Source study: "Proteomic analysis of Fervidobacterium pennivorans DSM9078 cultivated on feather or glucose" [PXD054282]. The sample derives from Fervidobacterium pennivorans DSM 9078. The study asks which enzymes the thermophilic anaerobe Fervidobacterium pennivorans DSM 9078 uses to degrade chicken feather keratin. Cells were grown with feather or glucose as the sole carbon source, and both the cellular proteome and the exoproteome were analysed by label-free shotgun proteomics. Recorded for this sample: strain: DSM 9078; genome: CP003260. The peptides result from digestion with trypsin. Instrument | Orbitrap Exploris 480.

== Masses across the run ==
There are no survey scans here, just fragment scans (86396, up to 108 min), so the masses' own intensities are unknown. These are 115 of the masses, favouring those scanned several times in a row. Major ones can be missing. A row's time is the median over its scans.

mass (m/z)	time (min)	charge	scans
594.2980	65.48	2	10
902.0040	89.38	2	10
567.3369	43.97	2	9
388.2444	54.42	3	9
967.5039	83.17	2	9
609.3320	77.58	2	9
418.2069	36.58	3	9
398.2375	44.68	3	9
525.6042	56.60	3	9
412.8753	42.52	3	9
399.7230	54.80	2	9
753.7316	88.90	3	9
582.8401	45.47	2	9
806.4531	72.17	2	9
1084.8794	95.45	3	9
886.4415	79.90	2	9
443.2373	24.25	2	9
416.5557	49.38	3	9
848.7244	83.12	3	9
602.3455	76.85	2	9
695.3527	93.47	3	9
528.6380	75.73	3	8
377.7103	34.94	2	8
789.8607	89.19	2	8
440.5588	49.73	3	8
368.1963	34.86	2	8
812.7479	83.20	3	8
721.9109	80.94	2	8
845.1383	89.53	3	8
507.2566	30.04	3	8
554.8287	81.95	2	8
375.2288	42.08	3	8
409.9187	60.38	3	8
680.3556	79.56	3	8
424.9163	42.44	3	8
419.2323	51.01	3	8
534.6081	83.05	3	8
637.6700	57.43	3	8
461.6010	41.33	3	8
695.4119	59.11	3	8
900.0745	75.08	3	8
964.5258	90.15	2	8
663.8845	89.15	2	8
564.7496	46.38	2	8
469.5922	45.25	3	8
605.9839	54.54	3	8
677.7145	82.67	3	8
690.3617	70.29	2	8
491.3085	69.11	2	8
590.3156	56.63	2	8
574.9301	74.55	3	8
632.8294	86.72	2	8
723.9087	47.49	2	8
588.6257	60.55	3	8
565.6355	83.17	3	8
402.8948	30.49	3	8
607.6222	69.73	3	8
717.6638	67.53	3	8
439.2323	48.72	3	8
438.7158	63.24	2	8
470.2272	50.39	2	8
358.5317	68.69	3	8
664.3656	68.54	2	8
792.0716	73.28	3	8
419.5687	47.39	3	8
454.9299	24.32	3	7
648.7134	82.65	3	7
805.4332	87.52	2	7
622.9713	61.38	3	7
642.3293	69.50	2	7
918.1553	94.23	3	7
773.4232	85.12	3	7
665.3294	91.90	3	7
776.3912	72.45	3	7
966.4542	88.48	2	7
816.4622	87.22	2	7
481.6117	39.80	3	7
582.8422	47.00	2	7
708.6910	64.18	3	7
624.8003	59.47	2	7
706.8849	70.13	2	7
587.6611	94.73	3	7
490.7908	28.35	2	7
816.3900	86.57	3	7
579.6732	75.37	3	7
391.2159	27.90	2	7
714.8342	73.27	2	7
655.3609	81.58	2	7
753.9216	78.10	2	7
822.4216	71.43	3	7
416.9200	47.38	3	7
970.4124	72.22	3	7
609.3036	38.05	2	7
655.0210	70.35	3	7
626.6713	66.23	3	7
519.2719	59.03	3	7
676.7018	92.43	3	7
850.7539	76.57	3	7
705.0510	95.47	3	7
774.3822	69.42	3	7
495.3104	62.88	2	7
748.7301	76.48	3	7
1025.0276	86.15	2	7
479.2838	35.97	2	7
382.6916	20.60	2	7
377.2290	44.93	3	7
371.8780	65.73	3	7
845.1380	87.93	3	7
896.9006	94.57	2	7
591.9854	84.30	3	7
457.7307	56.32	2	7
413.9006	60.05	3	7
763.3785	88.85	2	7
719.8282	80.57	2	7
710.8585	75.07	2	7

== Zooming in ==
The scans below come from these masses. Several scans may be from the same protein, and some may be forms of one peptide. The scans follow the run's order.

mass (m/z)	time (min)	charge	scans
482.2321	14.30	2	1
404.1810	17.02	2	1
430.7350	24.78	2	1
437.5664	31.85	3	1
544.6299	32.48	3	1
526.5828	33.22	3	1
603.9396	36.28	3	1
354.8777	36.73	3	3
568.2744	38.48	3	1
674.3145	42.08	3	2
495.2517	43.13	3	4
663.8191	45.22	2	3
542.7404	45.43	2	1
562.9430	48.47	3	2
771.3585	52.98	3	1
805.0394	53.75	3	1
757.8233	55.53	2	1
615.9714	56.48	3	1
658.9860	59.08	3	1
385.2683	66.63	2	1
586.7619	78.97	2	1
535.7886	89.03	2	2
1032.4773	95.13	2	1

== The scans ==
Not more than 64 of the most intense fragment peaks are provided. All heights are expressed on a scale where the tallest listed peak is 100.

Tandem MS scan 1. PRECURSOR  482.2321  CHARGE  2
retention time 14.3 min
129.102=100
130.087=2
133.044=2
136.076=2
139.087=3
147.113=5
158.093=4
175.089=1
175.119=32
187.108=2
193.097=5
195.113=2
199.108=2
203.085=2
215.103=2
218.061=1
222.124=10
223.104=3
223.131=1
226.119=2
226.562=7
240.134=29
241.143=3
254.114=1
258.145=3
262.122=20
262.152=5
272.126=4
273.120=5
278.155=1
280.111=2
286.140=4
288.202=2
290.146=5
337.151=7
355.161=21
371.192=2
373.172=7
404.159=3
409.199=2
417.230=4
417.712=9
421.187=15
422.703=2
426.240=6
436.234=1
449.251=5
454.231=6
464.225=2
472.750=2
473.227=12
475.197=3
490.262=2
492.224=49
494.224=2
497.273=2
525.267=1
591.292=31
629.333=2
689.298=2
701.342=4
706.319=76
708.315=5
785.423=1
Proposed peptide: EKDVAMDR
Conf.: almost certain
Alternatives: none close
Fragment annotation: {"y1-NH3": 158.093, "int AM-CO": 175.089, "y1": 175.119, "int DV-CO": 187.108, "int AM": 203.085, "int DV": 215.103, "b2-H2O": 240.134, "b2": 258.145, "y2-NH3": 273.120, "int DVA": 286.140, "y2": 290.146, "b3-H2O": 355.161, "b3": 373.172, "y3-NH3": 404.159, "y7-NH3 2+": 409.199, "y7 2+": 417.712, "y3": 421.187, "b4-H2O": 454.231, "prec-H2O 2+": 473.227, "y4-NH3": 475.197, "y4": 492.224, "b5-H2O": 525.267, "y5": 591.292, "y6-NH3": 689.298, "y6": 706.319}

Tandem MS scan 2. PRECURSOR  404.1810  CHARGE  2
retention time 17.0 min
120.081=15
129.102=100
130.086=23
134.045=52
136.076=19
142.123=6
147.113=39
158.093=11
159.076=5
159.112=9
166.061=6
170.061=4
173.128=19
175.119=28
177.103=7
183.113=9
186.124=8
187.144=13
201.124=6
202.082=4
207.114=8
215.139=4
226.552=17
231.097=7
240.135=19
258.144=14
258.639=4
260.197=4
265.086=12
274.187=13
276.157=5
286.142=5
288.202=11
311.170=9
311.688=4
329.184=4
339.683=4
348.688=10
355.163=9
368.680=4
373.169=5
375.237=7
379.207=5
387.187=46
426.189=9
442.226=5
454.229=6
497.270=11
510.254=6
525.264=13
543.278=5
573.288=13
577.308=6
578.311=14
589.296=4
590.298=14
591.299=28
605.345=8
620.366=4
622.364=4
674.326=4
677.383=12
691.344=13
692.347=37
Compared with scan 1, the neutral mass is about 156.10 Da lighter. Shared peaks include scan 1's b2 and b3. Shifted by that mass: scan 1's y2 to 134.045 (y1 here), y3 to 265.086 (y2 here).
Proposed peptide: EKDVAMD
Conf.: highly likely
Alternatives: none close
Fragment annotation: {"y1": 134.045, "b2-H2O": 240.135, "b2": 258.144, "y2": 265.086, "b3-H2O": 355.163, "b3": 373.169, "b4-H2O": 454.229, "b5-H2O": 525.264, "b5": 543.278, "b6": 674.326}

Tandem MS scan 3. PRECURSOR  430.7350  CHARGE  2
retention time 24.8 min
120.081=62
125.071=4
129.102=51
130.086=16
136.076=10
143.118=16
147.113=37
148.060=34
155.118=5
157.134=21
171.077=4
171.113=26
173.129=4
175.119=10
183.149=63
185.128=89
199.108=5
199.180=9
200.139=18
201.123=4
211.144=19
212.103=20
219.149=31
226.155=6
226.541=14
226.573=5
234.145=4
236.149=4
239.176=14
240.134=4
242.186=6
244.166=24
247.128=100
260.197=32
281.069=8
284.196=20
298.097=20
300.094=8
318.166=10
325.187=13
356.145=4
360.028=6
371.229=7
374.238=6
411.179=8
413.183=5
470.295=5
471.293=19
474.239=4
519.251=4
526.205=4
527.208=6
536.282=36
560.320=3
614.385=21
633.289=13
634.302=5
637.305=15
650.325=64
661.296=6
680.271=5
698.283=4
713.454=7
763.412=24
Proposed peptide: PINPYTR
Conf.: highly likely
Alternatives: none close
Fragment annotation: {"Imm-Y": 136.076, "y1": 175.119, "a2": 183.149, "b2": 211.144, "b3": 325.187, "y4-NH3": 519.251, "y4": 536.282, "y5": 650.325, "y6": 763.412}

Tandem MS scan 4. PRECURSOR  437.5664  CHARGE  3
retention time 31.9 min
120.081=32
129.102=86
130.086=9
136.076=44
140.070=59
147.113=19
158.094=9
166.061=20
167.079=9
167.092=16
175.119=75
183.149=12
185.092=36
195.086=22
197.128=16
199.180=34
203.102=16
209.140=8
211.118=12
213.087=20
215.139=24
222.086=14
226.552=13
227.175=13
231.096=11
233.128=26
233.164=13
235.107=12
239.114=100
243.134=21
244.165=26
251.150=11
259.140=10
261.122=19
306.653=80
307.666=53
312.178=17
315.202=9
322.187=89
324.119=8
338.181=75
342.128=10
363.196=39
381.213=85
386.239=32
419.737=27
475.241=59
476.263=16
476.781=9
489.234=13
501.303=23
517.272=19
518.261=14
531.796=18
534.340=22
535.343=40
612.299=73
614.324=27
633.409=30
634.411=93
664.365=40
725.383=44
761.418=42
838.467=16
Proposed peptide: ETELIIHYHR
Conf.: almost certain
Alternatives: none close
Fragment annotation: {"Imm-Y": 136.076, "y1-NH3": 158.094, "y1": 175.119, "a2": 203.102, "b2-H2O": 213.087, "b2": 231.096, "y4 2+": 306.653, "y2": 312.178, "b3-H2O": 342.128, "y5 2+": 363.196, "y6 2+": 419.737, "y3": 475.241, "y8-H2O 2+": 531.796, "y4": 612.299, "y5": 725.383, "y6": 838.467}

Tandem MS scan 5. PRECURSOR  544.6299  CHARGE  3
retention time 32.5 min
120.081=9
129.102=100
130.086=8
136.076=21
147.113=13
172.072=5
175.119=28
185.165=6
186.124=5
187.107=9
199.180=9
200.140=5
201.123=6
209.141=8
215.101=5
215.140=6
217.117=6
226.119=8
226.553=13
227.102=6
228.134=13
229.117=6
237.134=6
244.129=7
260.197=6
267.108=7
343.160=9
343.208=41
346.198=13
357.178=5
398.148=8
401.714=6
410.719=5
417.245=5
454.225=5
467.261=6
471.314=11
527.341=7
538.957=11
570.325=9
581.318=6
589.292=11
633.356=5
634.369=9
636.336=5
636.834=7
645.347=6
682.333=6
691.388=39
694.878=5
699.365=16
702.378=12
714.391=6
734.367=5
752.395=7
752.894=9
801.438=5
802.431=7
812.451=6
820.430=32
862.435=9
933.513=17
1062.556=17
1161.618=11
Proposed peptide: KDVQVEIEGYKPAR
Conf.: almost certain
Alternatives: none close
Fragment annotation: {"Imm-Y": 136.076, "y1": 175.119, "int DV-CO": 187.107, "int VQ-CO": 200.140, "int VE-CO": 201.123, "int DV": 215.101, "b2-H2O": 226.119, "b2-NH3": 227.102, "int VQ": 228.134, "int VE": 229.117, "b2": 244.129, "int DVQ": 343.160, "y3": 343.208, "y6 2+": 346.198, "int QVE": 357.178, "y7-H2O 2+": 401.714, "y7 2+": 410.719, "b4-NH3": 454.225, "y8 2+": 467.261, "prec-NH3 3+": 538.957, "b5": 570.325, "y10 2+": 581.318, "y5": 634.369, "b11-H2O 2+": 636.336, "b11-NH3 2+": 636.834, "b11 2+": 645.347, "b6-NH3": 682.333, "y6": 691.388, "y12 2+": 694.878, "b6": 699.365, "y13 2+": 752.395, "y13 2+ isotope": 752.894, "b7": 812.451, "y7": 820.430, "y8": 933.513, "y9": 1062.556, "y10": 1161.618}

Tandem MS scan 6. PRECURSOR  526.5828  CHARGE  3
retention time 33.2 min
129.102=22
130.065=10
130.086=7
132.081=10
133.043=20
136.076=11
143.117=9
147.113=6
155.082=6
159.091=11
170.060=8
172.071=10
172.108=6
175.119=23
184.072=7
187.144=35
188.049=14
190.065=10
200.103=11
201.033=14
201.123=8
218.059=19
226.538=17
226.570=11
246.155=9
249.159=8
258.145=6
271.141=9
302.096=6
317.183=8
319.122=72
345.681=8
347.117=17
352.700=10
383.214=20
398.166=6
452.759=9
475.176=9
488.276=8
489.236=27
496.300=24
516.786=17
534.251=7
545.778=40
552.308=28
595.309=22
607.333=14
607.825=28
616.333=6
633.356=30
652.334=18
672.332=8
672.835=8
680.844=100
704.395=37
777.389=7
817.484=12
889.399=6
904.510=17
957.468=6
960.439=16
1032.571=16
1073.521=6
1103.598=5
Proposed peptide: GC(+57.02)GNVIASERPMMR
Conf.: almost certain
Alternatives: none close
Fragment annotation: {"Imm-C(cam)": 133.043, "y1": 175.119, "a2": 190.065, "b2": 218.059, "int GNV": 271.141, "y5 2+": 345.681, "y8 2+": 489.236, "y4": 534.251, "y9 2+": 545.778, "y10 2+": 595.309, "y11 2+": 652.334, "y12-NH3 2+": 672.332, "y12-NH3 2+ isotope": 672.835, "y12 2+": 680.844, "y7-NH3": 889.399, "y8-NH3": 960.439, "y9-NH3": 1073.521}

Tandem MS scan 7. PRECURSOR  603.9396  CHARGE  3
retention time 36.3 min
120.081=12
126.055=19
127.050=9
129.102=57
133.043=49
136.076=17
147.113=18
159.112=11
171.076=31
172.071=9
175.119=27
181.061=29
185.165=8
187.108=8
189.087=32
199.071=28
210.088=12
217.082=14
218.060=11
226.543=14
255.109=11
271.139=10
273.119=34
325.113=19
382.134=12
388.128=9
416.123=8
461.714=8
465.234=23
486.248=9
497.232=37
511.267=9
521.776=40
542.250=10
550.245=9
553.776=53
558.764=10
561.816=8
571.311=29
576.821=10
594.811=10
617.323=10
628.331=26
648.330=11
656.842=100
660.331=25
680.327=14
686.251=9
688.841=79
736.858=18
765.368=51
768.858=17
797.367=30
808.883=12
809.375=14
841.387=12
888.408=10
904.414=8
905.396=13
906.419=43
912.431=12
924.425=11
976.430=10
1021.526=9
Proposed peptide: ESGC(+57.02)GNVIASERPMM(+15.99)R
Conf.: about even
Alternatives: ESGC(+57.02)GNVIASERPM(+15.99)MR - about even
The fragments leave the site open.
Fragment annotation for the first candidate: {"Imm-C(cam)": 133.043, "y1": 175.119, "a2": 189.087, "b2-H2O": 199.071, "b2": 217.082, "int GNV": 271.139, "b4-H2O": 416.123, "y7 2+": 461.714, "y8-CH4SO 2+": 465.234, "y4-CH4SO": 486.248, "y8 2+": 497.232, "y9-CH4SO 2+": 521.776, "y4": 550.245, "y9 2+": 553.776, "y11-CH4SO 2+": 628.331, "y12-CH4SO 2+": 656.842, "y11 2+": 660.331, "y12-NH3 2+": 680.327, "b7-H2O": 686.251, "y12 2+": 688.841, "y13-CH4SO 2+": 736.858, "y14-CH4SO 2+": 765.368, "y13 2+": 768.858, "y14 2+": 797.367, "y7-H2O": 904.414, "y7-NH3": 905.396, "y8-NH3": 976.430}

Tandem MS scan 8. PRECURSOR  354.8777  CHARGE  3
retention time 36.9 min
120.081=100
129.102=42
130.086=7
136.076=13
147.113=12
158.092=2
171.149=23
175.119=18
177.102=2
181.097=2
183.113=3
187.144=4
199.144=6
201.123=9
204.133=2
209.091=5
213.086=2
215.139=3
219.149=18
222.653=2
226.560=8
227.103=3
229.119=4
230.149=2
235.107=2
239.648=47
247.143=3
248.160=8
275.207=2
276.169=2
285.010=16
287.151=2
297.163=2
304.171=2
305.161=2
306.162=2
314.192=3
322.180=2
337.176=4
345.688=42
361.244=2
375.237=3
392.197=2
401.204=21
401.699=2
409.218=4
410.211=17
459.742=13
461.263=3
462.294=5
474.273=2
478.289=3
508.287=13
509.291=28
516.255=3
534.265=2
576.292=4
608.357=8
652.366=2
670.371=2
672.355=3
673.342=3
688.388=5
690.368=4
Proposed peptide: VKFPETLTK
Conf.: almost certain
Alternatives: none close
Fragment annotation: {"Imm-F": 120.081, "y1-H2O": 129.102, "y1-NH3": 130.086, "y1": 147.113, "y2-H2O": 230.149, "y2": 248.160, "y3": 361.244, "b3": 375.237, "y4": 462.294, "y6-H2O": 670.371, "y6": 688.388}

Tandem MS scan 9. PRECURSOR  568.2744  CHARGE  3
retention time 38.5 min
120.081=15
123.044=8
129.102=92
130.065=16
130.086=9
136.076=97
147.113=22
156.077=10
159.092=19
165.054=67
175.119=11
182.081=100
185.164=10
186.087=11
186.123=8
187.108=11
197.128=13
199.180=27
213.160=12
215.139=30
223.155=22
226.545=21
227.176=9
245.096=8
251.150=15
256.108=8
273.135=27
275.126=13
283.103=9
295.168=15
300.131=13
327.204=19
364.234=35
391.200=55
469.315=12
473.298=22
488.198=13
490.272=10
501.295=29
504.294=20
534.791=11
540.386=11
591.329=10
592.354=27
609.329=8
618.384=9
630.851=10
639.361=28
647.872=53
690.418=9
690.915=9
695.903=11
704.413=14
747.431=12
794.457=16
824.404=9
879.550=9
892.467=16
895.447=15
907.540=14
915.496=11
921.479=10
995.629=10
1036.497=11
Proposed peptide: NWDDKEPTQVVPM(+15.99)K
Conf.: highly likely
Alternatives: none close
Fragment annotation: {"y1-H2O": 129.102, "y1-NH3": 130.086, "y1": 147.113, "Imm-W": 159.092, "a2": 273.135, "y3-CH4SO": 327.204, "y3": 391.200, "y4": 490.272, "y8": 915.496}

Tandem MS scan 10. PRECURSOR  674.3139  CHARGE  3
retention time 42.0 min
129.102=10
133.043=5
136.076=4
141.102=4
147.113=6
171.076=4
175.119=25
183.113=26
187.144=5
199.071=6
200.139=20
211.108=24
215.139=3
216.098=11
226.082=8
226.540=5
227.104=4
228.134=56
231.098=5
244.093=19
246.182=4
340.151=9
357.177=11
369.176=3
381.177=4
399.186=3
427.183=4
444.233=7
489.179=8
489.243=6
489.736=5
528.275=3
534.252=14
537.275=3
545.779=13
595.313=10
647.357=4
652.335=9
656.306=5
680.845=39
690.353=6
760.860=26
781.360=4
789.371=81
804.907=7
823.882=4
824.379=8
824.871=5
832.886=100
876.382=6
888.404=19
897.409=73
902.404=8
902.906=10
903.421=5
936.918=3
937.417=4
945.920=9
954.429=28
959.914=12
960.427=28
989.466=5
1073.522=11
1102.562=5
Against scan 6, the neutral mass is about 443.19 Da heavier. Shared peaks include that scan's y1, y4, y9 2+, y10 2+, y11 2+ and y12 2+.
Proposed peptide: LNESGC(+57.02)GNVIASERPMMR
Conf.: almost certain
Alternatives: none close
Fragment annotation: {"Imm-C(cam)": 133.043, "y1": 175.119, "a2": 200.139, "b2-NH3": 211.108, "int NE-CO": 216.098, "int NE-H2O": 226.082, "b2": 228.134, "int NE": 244.093, "b3-NH3": 340.151, "b3": 357.177, "b4-NH3": 427.183, "y4": 534.252, "y9 2+": 545.779, "y10 2+": 595.313, "y11 2+": 652.335, "y12 2+": 680.845, "y5": 690.353, "y13 2+": 760.860, "y14 2+": 789.371, "y15-H2O 2+": 823.882, "y15-NH3 2+": 824.379, "y15 2+": 832.886, "y16 2+": 897.409, "y17-NH3 2+": 945.920, "y17 2+": 954.429, "y9-NH3": 1073.522}

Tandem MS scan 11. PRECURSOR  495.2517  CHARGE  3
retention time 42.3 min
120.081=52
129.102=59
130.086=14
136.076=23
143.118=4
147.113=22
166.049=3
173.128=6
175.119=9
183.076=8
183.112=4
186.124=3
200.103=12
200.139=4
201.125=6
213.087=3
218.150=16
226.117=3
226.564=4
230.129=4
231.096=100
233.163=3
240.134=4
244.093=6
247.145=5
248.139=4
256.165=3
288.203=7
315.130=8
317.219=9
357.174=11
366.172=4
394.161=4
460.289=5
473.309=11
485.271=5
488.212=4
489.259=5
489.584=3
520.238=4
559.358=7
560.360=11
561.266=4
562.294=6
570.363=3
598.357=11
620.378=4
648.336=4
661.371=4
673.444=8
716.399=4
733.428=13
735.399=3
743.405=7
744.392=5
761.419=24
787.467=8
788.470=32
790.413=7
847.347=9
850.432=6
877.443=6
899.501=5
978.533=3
Proposed peptide: QFTEKDDFGVVAK
Conf.: almost certain
Alternatives: none close
Fragment annotation: {"Imm-F": 120.081, "y1-H2O": 129.102, "y1-NH3": 130.086, "y1": 147.113, "y2-H2O": 200.139, "y2-NH3": 201.125, "y2": 218.150, "a2": 248.139, "int GVV": 256.165, "y3": 317.219, "b6-H2O 2+": 366.172, "y5": 473.309, "b4-H2O": 488.212, "y6": 620.378, "y7": 735.399, "b7-NH3": 847.347, "y8": 850.432, "y9": 978.533}

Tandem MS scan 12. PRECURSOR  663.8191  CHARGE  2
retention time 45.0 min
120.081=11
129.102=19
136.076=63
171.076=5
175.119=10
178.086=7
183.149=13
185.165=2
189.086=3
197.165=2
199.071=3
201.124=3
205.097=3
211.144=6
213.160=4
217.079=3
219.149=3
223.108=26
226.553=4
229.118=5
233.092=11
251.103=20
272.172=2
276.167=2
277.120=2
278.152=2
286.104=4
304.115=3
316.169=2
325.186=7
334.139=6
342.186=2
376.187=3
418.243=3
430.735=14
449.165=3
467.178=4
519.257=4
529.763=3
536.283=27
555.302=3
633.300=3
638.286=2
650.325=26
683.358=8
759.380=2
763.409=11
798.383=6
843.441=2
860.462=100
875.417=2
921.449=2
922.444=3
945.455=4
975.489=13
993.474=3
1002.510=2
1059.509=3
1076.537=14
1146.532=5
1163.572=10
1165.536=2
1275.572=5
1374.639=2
Relative to scan 3, this peptide measures about 466.17 Da heavier. Recurring here: scan 3's y1, y4, y5 and y6.
Proposed peptide: YSTDPINPYTR
Conf.: almost certain
Alternatives: none close
Fragment annotation: {"Imm-Y": 136.076, "int ST-H2O": 171.076, "y1": 175.119, "int PI-CO": 183.149, "int ST": 189.086, "int PI": 211.144, "a2": 223.108, "b2-H2O": 233.092, "b2": 251.103, "y2": 276.167, "int STD-H2O": 286.104, "int STD": 304.115, "int PIN": 325.186, "b3-H2O": 334.139, "y7 2+": 430.735, "b4-H2O": 449.165, "b4": 467.178, "y4-NH3": 519.257, "y9-H2O 2+": 529.763, "y4": 536.283, "y5-NH3": 633.300, "y5": 650.325, "y6": 763.409, "y7-NH3": 843.441, "y7": 860.462, "y8": 975.489, "y9-NH3": 1059.509, "y9": 1076.537, "y10": 1163.572}
Probable second peptide in the scan: KLVEFVESNFDGAHKDR, 3+, precursor 664.34. Ions: y3 418.243, y4 555.302, y6 683.358, y7 798.383, y8 945.455, y10 1146.532, y11 1275.572, y12 1374.639

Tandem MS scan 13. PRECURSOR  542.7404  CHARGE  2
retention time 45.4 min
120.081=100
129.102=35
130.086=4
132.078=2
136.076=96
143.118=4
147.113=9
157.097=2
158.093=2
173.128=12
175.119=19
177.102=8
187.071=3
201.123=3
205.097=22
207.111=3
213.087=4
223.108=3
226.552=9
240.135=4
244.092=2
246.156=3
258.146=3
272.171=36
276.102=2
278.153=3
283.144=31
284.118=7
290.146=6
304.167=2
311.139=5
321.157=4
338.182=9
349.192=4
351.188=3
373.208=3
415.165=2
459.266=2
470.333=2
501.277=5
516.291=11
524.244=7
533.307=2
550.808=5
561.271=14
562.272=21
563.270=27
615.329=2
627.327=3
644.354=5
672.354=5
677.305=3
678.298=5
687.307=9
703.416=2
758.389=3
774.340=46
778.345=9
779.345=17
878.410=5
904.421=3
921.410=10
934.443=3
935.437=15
Proposed peptide: YFSYGEYR
Conf.: almost certain
Alternatives: none close
Fragment annotation: {"Imm-F": 120.081, "Imm-Y": 136.076, "y1-NH3": 158.093, "y1": 175.119, "int GE": 187.071, "a2": 283.144, "b2": 311.139, "y2-NH3": 321.157, "y2": 338.182, "y4": 524.244, "y5": 687.307, "y6": 774.340, "y7": 921.410}
Probable second peptide in the scan: GIKFSVAYNQGNVAR, 3+, precursor 541.96. Ions: y2 246.156, y4 459.266, y5 516.291, b5 533.307, b7 703.416, y7 758.389

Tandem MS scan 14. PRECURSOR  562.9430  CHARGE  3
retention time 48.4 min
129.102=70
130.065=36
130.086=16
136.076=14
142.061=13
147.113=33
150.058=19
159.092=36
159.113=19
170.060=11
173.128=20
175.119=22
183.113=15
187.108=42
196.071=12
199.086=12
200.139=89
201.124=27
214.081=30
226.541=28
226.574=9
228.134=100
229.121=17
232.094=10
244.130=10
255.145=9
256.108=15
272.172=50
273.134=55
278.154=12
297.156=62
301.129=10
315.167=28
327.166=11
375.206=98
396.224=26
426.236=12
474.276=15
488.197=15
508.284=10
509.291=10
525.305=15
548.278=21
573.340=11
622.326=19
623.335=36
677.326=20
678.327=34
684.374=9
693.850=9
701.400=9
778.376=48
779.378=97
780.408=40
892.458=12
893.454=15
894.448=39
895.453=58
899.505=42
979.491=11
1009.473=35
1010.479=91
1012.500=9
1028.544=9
Compared with scan 9, the neutral mass is about 15.99 Da lighter. The peaks in common include scan 9's y1. Moved by the same mass: scan 9's y3 to 375.206, y4 to 474.276, y8 to 899.505.
Proposed peptide: NWDDKEPTQVVPMK
Conf.: almost certain
Alternatives: none close
Fragment annotation: {"y1-H2O": 129.102, "y1-NH3": 130.086, "y1": 147.113, "Imm-W": 159.092, "a2": 273.134, "y2": 278.154, "b2": 301.129, "int PTQ": 327.166, "y3": 375.206, "int PTQV": 426.236, "y4": 474.276, "int DDKE": 488.197, "int PTQVV": 525.305, "y5": 573.340, "y6-NH3": 684.374, "y12 2+": 693.850, "y6": 701.400, "y13-NH3 2+": 778.376, "y8": 899.505, "y9": 1028.544}

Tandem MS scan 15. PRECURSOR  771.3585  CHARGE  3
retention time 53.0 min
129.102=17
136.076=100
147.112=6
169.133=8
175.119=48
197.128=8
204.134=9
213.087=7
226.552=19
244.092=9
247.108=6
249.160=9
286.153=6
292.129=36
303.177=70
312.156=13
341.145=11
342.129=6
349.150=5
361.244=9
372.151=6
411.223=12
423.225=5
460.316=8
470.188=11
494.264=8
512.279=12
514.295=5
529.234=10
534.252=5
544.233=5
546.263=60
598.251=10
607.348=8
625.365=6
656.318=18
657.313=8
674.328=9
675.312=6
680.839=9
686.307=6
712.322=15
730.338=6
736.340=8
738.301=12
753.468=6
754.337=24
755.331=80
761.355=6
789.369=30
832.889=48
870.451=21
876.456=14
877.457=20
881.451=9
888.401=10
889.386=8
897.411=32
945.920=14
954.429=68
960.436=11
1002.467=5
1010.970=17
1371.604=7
Relative to scan 10, the neutral mass is about 291.13 Da heavier. The peaks in common include scan 10's y1, y4, y12 2+, y14 2+, y15 2+, y16 2+ and y17 2+.
Proposed peptide: GAYLNESGC(+57.02)GNVIASERPMMR
Conf.: highly likely
Alternatives: none close
Fragment annotation: {"Imm-Y": 136.076, "y1": 175.119, "b3": 292.129, "y4": 534.252, "y12 2+": 680.839, "y14 2+": 789.369, "y15 2+": 832.889, "y16 2+": 897.411, "y17-NH3 2+": 945.920, "y17 2+": 954.429, "y8-NH3": 960.436, "y18 2+": 1010.970}

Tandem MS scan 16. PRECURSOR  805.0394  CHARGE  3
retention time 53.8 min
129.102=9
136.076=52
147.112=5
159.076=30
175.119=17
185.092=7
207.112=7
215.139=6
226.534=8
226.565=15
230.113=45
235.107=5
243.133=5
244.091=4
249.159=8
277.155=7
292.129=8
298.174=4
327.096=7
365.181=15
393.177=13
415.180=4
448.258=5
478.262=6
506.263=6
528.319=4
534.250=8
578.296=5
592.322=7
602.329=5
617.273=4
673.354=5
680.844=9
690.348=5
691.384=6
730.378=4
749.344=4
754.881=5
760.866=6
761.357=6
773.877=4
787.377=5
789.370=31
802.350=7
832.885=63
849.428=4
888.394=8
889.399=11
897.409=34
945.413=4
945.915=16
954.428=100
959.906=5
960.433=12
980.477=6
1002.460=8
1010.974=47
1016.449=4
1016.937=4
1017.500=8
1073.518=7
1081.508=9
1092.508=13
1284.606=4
Against scan 15, this peptide measures about 101.04 Da heavier. The peaks in common include that scan's y1, y4, y12 2+, y14 2+, y15 2+, y16 2+, y17 2+ and y18 2+. Shifted by that mass: scan 15's b3 to 393.177 (b4 here).
Proposed peptide: TGAYLNESGC(+57.02)GNVIASERPMMR
Conf.: almost certain
Alternatives: none close
Fragment annotation: {"Imm-Y": 136.076, "b2": 159.076, "y1": 175.119, "int AY-CO": 207.112, "b3": 230.113, "int AY": 235.107, "int NE": 244.091, "int YL-CO": 249.159, "int YL": 277.155, "int GAY": 292.129, "a4": 365.181, "b4": 393.177, "b5": 506.263, "y4": 534.250, "y12 2+": 680.844, "y5": 690.348, "b7": 749.344, "y13 2+": 760.866, "y14 2+": 789.370, "y15 2+": 832.885, "y16-H2O 2+": 888.394, "y7-NH3": 889.399, "y16 2+": 897.409, "y17-H2O 2+": 945.413, "y17-NH3 2+": 945.915, "y17 2+": 954.428, "y8-NH3": 960.433, "y18-NH3 2+": 1002.460, "y18 2+": 1010.974, "y9-NH3": 1073.518, "y19 2+": 1092.508}

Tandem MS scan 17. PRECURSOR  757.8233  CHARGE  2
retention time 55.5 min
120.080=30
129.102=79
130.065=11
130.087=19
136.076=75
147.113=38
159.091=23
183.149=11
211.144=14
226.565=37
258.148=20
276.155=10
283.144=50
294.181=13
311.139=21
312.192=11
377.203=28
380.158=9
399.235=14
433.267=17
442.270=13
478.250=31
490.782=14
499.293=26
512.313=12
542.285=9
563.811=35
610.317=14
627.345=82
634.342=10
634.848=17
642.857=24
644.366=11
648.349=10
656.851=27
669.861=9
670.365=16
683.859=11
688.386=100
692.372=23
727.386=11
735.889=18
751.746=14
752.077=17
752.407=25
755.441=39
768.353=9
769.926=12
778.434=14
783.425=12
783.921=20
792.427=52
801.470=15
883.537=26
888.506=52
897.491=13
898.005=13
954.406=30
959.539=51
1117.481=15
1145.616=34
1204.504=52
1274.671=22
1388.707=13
Against scan 13, this peptide measures about 430.17 Da heavier. The peaks in common include scan 13's b2. Moved by the same mass: that scan's y2 to 768.353 (y6 here), y5 to 1117.481 (y9 here), y6 to 1204.504 (y10 here).
Proposed peptide: YFSYGEYRESVD
Conf.: more likely than not
Alternatives: none close
Fragment annotation: {"Imm-F": 120.080, "Imm-Y": 136.076, "a2": 283.144, "b2": 311.139, "b3-H2O": 380.158, "y6": 768.353, "y9": 1117.481, "y10": 1204.504}

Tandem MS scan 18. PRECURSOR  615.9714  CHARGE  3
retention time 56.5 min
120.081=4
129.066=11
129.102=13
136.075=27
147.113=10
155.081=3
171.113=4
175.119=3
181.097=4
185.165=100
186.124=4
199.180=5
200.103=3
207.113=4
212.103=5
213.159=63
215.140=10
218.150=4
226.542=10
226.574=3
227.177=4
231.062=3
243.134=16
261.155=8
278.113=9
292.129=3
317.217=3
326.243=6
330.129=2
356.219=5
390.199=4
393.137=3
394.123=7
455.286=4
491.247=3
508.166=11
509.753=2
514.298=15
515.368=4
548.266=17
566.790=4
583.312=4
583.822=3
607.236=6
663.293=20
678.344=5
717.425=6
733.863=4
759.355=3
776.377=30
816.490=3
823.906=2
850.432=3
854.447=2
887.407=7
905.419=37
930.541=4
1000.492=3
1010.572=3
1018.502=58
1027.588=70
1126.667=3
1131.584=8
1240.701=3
Relative to scan 11, the neutral mass is about 362.16 Da heavier. The peaks in common include that scan's y1, y2, y3 and y8.
Proposed peptide: GAAYQFTEKDDFGVVAK
Conf.: highly likely
Alternatives: none close
Fragment annotation: {"Imm-F": 120.081, "b2": 129.066, "y1-H2O": 129.102, "Imm-Y": 136.075, "y1": 147.113, "b3": 200.103, "y2": 218.150, "y3": 317.217, "y12 2+": 678.344, "y13-NH3 2+": 733.863, "y14 2+": 823.906, "y8": 850.432}

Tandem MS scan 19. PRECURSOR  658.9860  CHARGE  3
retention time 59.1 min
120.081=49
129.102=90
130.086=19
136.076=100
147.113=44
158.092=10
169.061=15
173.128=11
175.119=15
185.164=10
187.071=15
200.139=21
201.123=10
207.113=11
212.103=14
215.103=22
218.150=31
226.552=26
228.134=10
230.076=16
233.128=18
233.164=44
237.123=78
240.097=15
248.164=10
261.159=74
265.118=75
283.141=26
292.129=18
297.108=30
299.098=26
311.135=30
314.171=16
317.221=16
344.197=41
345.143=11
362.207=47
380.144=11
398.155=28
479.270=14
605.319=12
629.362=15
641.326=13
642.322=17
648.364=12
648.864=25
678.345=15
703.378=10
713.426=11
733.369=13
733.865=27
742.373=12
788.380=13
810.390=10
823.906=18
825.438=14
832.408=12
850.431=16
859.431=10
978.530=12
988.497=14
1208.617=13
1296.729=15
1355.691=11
Compared with scan 18, the neutral mass is about 129.04 Da heavier. The peaks in common include scan 18's y1, y2, y3, y8, y12 2+ and y14 2+.
Proposed peptide: EGAAYQFTEKDDFGVVAK
Conf.: almost certain
Alternatives: none close
Fragment annotation: {"Imm-F": 120.081, "y1-H2O": 129.102, "y1-NH3": 130.086, "Imm-Y": 136.076, "y1": 147.113, "b2-H2O": 169.061, "b2": 187.071, "y2-H2O": 200.139, "y2-NH3": 201.123, "y2": 218.150, "b3-H2O": 240.097, "b4-H2O": 311.135, "y3": 317.221, "y12 2+": 678.345, "y13-H2O 2+": 733.369, "y13-NH3 2+": 733.865, "y13 2+": 742.373, "y14 2+": 823.906, "y8": 850.431, "y15 2+": 859.431, "y9": 978.530, "y11": 1208.617, "y12": 1355.691}

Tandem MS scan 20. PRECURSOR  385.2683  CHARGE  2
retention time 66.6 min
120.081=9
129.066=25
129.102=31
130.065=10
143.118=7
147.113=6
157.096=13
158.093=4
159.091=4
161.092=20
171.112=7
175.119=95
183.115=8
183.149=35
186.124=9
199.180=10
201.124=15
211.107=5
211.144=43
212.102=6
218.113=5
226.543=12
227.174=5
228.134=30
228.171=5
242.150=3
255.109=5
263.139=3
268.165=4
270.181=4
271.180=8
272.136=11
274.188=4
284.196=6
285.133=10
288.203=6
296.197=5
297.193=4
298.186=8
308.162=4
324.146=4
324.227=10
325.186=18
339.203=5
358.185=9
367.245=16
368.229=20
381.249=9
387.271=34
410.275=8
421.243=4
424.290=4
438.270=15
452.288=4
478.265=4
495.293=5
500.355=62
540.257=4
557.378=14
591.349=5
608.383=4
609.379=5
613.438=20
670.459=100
Proposed peptide: VGIIVRL
Conf.: almost certain
Alternatives: none close
Fragment annotation: {"a2": 129.102, "b2": 157.096, "b3": 270.181, "y2-NH3": 271.180, "int GII": 284.196, "y2": 288.203, "y3": 387.271, "y4": 500.355, "y5": 613.438, "y6": 670.459}

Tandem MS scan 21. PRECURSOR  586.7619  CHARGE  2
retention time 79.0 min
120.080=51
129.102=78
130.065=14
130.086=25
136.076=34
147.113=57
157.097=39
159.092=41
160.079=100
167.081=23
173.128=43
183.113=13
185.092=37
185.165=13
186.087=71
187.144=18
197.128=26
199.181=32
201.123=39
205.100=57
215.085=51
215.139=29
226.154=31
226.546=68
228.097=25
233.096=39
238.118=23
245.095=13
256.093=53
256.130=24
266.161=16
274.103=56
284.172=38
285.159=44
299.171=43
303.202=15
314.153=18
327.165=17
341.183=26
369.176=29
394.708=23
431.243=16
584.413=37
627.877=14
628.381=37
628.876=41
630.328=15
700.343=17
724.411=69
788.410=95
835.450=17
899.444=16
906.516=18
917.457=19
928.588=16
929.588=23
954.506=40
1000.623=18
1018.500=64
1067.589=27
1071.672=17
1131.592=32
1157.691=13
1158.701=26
Proposed peptide: GNWDGWFYK
Conf.: about even
Alternatives: none close
Fragment annotation: {"Imm-F": 120.080, "y1-H2O": 129.102, "y1-NH3": 130.086, "Imm-Y": 136.076, "y1": 147.113, "Imm-W": 159.092, "y5": 700.343}

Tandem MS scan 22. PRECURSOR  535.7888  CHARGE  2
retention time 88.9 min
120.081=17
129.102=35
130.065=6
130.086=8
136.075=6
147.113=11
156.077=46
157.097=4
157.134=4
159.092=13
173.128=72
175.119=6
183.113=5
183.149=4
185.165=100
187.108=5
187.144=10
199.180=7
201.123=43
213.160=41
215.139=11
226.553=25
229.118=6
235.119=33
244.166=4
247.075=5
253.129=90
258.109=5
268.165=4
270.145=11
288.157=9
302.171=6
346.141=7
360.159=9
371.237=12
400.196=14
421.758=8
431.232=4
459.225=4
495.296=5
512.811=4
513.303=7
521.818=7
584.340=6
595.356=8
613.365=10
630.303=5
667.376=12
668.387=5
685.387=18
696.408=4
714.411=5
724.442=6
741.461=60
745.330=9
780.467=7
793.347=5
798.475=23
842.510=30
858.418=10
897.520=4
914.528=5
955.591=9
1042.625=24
Proposed peptide: VILDMVFPH
Conf.: almost certain
Alternatives: none close
Fragment annotation: {"Imm-F": 120.081, "y1": 156.077, "a2": 185.165, "b2": 213.160, "y2-H2O": 235.119, "y2": 253.129, "int DMV": 346.141, "int LDM": 360.159, "y3": 400.196, "int LDMV": 459.225, "y5": 630.303, "y6": 745.330, "y7": 858.418}

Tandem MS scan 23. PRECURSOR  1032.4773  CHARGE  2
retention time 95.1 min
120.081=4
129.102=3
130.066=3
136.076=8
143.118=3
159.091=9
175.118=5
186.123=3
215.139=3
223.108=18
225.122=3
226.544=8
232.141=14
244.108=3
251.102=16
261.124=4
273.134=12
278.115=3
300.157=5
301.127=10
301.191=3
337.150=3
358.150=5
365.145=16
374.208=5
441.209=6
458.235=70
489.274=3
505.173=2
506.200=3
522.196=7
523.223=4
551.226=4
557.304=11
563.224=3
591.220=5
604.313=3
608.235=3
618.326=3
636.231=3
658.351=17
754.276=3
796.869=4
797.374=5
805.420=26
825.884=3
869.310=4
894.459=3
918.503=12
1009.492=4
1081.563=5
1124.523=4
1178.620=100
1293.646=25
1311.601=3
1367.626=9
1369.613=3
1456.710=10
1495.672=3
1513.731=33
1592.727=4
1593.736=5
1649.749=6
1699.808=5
Proposed peptide: SYNWGYDPYLFTVPEGR
Conf.: almost certain
Alternatives: none close
Fragment annotation: {"Imm-F": 120.081, "Imm-Y": 136.076, "Imm-W": 159.091, "y1": 175.118, "a2": 223.108, "y2": 232.141, "int WG": 244.108, "b2": 251.102, "int PY": 261.124, "int NW-CO": 273.134, "int YN": 278.115, "int NW": 301.127, "a3": 337.150, "int NWG": 358.150, "b3": 365.145, "int PYL": 374.208, "y4-NH3": 441.209, "y4": 458.235, "int WGYD": 522.196, "b4": 551.226, "y5": 557.304, "b5-NH3": 591.220, "y6": 658.351, "b6-NH3": 754.276, "y7": 805.420, "b7-NH3": 869.310, "y8": 918.503, "y9": 1081.563, "y10": 1178.620, "y11": 1293.646, "y12": 1456.710, "y13": 1513.731, "y14": 1699.808}

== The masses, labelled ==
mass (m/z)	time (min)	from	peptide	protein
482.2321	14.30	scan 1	EKDVAMDR	pullulanase (H9UEA3)
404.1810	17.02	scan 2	EKDVAMD	pullulanase (H9UEA3)
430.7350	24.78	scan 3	PINPYTR	pullulanase (H9UEA3)
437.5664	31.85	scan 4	ETELIIHYHR	pullulanase (H9UEA3)
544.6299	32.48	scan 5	KDVQVEIEGYKPAR	pullulanase (H9UEA3)
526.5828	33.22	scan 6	GC(+57.02)GNVIASERPMMR	pullulanase (H9UEA3)
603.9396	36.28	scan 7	ESGC(+57.02)GNVIASERPMM(+15.99)R (site uncertain)	pullulanase (H9UEA3)
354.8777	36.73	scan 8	VKFPETLTK	pullulanase (H9UEA3)
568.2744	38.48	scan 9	NWDDKEPTQVVPM(+15.99)K	pullulanase (H9UEA3)
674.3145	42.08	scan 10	LNESGC(+57.02)GNVIASERPMMR	pullulanase (H9UEA3)
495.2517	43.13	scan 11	QFTEKDDFGVVAK	pullulanase (H9UEA3)
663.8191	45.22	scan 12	YSTDPINPYTR	pullulanase (H9UEA3)
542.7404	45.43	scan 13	YFSYGEYR	pullulanase (H9UEA3)
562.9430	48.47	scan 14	NWDDKEPTQVVPMK	pullulanase (H9UEA3)
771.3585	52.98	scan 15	GAYLNESGC(+57.02)GNVIASERPMMR	pullulanase (H9UEA3)
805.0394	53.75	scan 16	TGAYLNESGC(+57.02)GNVIASERPMMR	pullulanase (H9UEA3)
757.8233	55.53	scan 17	YFSYGEYRESVD (uncertain)	pullulanase (H9UEA3), if the peptide is right
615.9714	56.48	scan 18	GAAYQFTEKDDFGVVAK	pullulanase (H9UEA3)
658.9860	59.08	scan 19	EGAAYQFTEKDDFGVVAK	pullulanase (H9UEA3)
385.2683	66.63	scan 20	VGIIVRL	pullulanase (H9UEA3)
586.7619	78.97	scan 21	GNWDGWFYK (only a guess)	pullulanase (H9UEA3), if the peptide is right
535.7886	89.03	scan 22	VILDMVFPH	pullulanase (H9UEA3)
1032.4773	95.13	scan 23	SYNWGYDPYLFTVPEGR	pullulanase (H9UEA3)

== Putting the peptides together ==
- Scans 1, 2, 3, 4, 5, 6, 7, 8, 9, 10, 11, 12, 13, 14, 15, 16, 18, 19, 20, 22 and 23: 20 peptides of pullulanase (Ferpe_1793, H9UEA3). These scans cover residues 29-38, 59-92, 97-104, 204-217, 261-274, 298-305, 423-450, 468-476 and 500-521 of its 849 residues. Scans 17 and 21 may belong here too.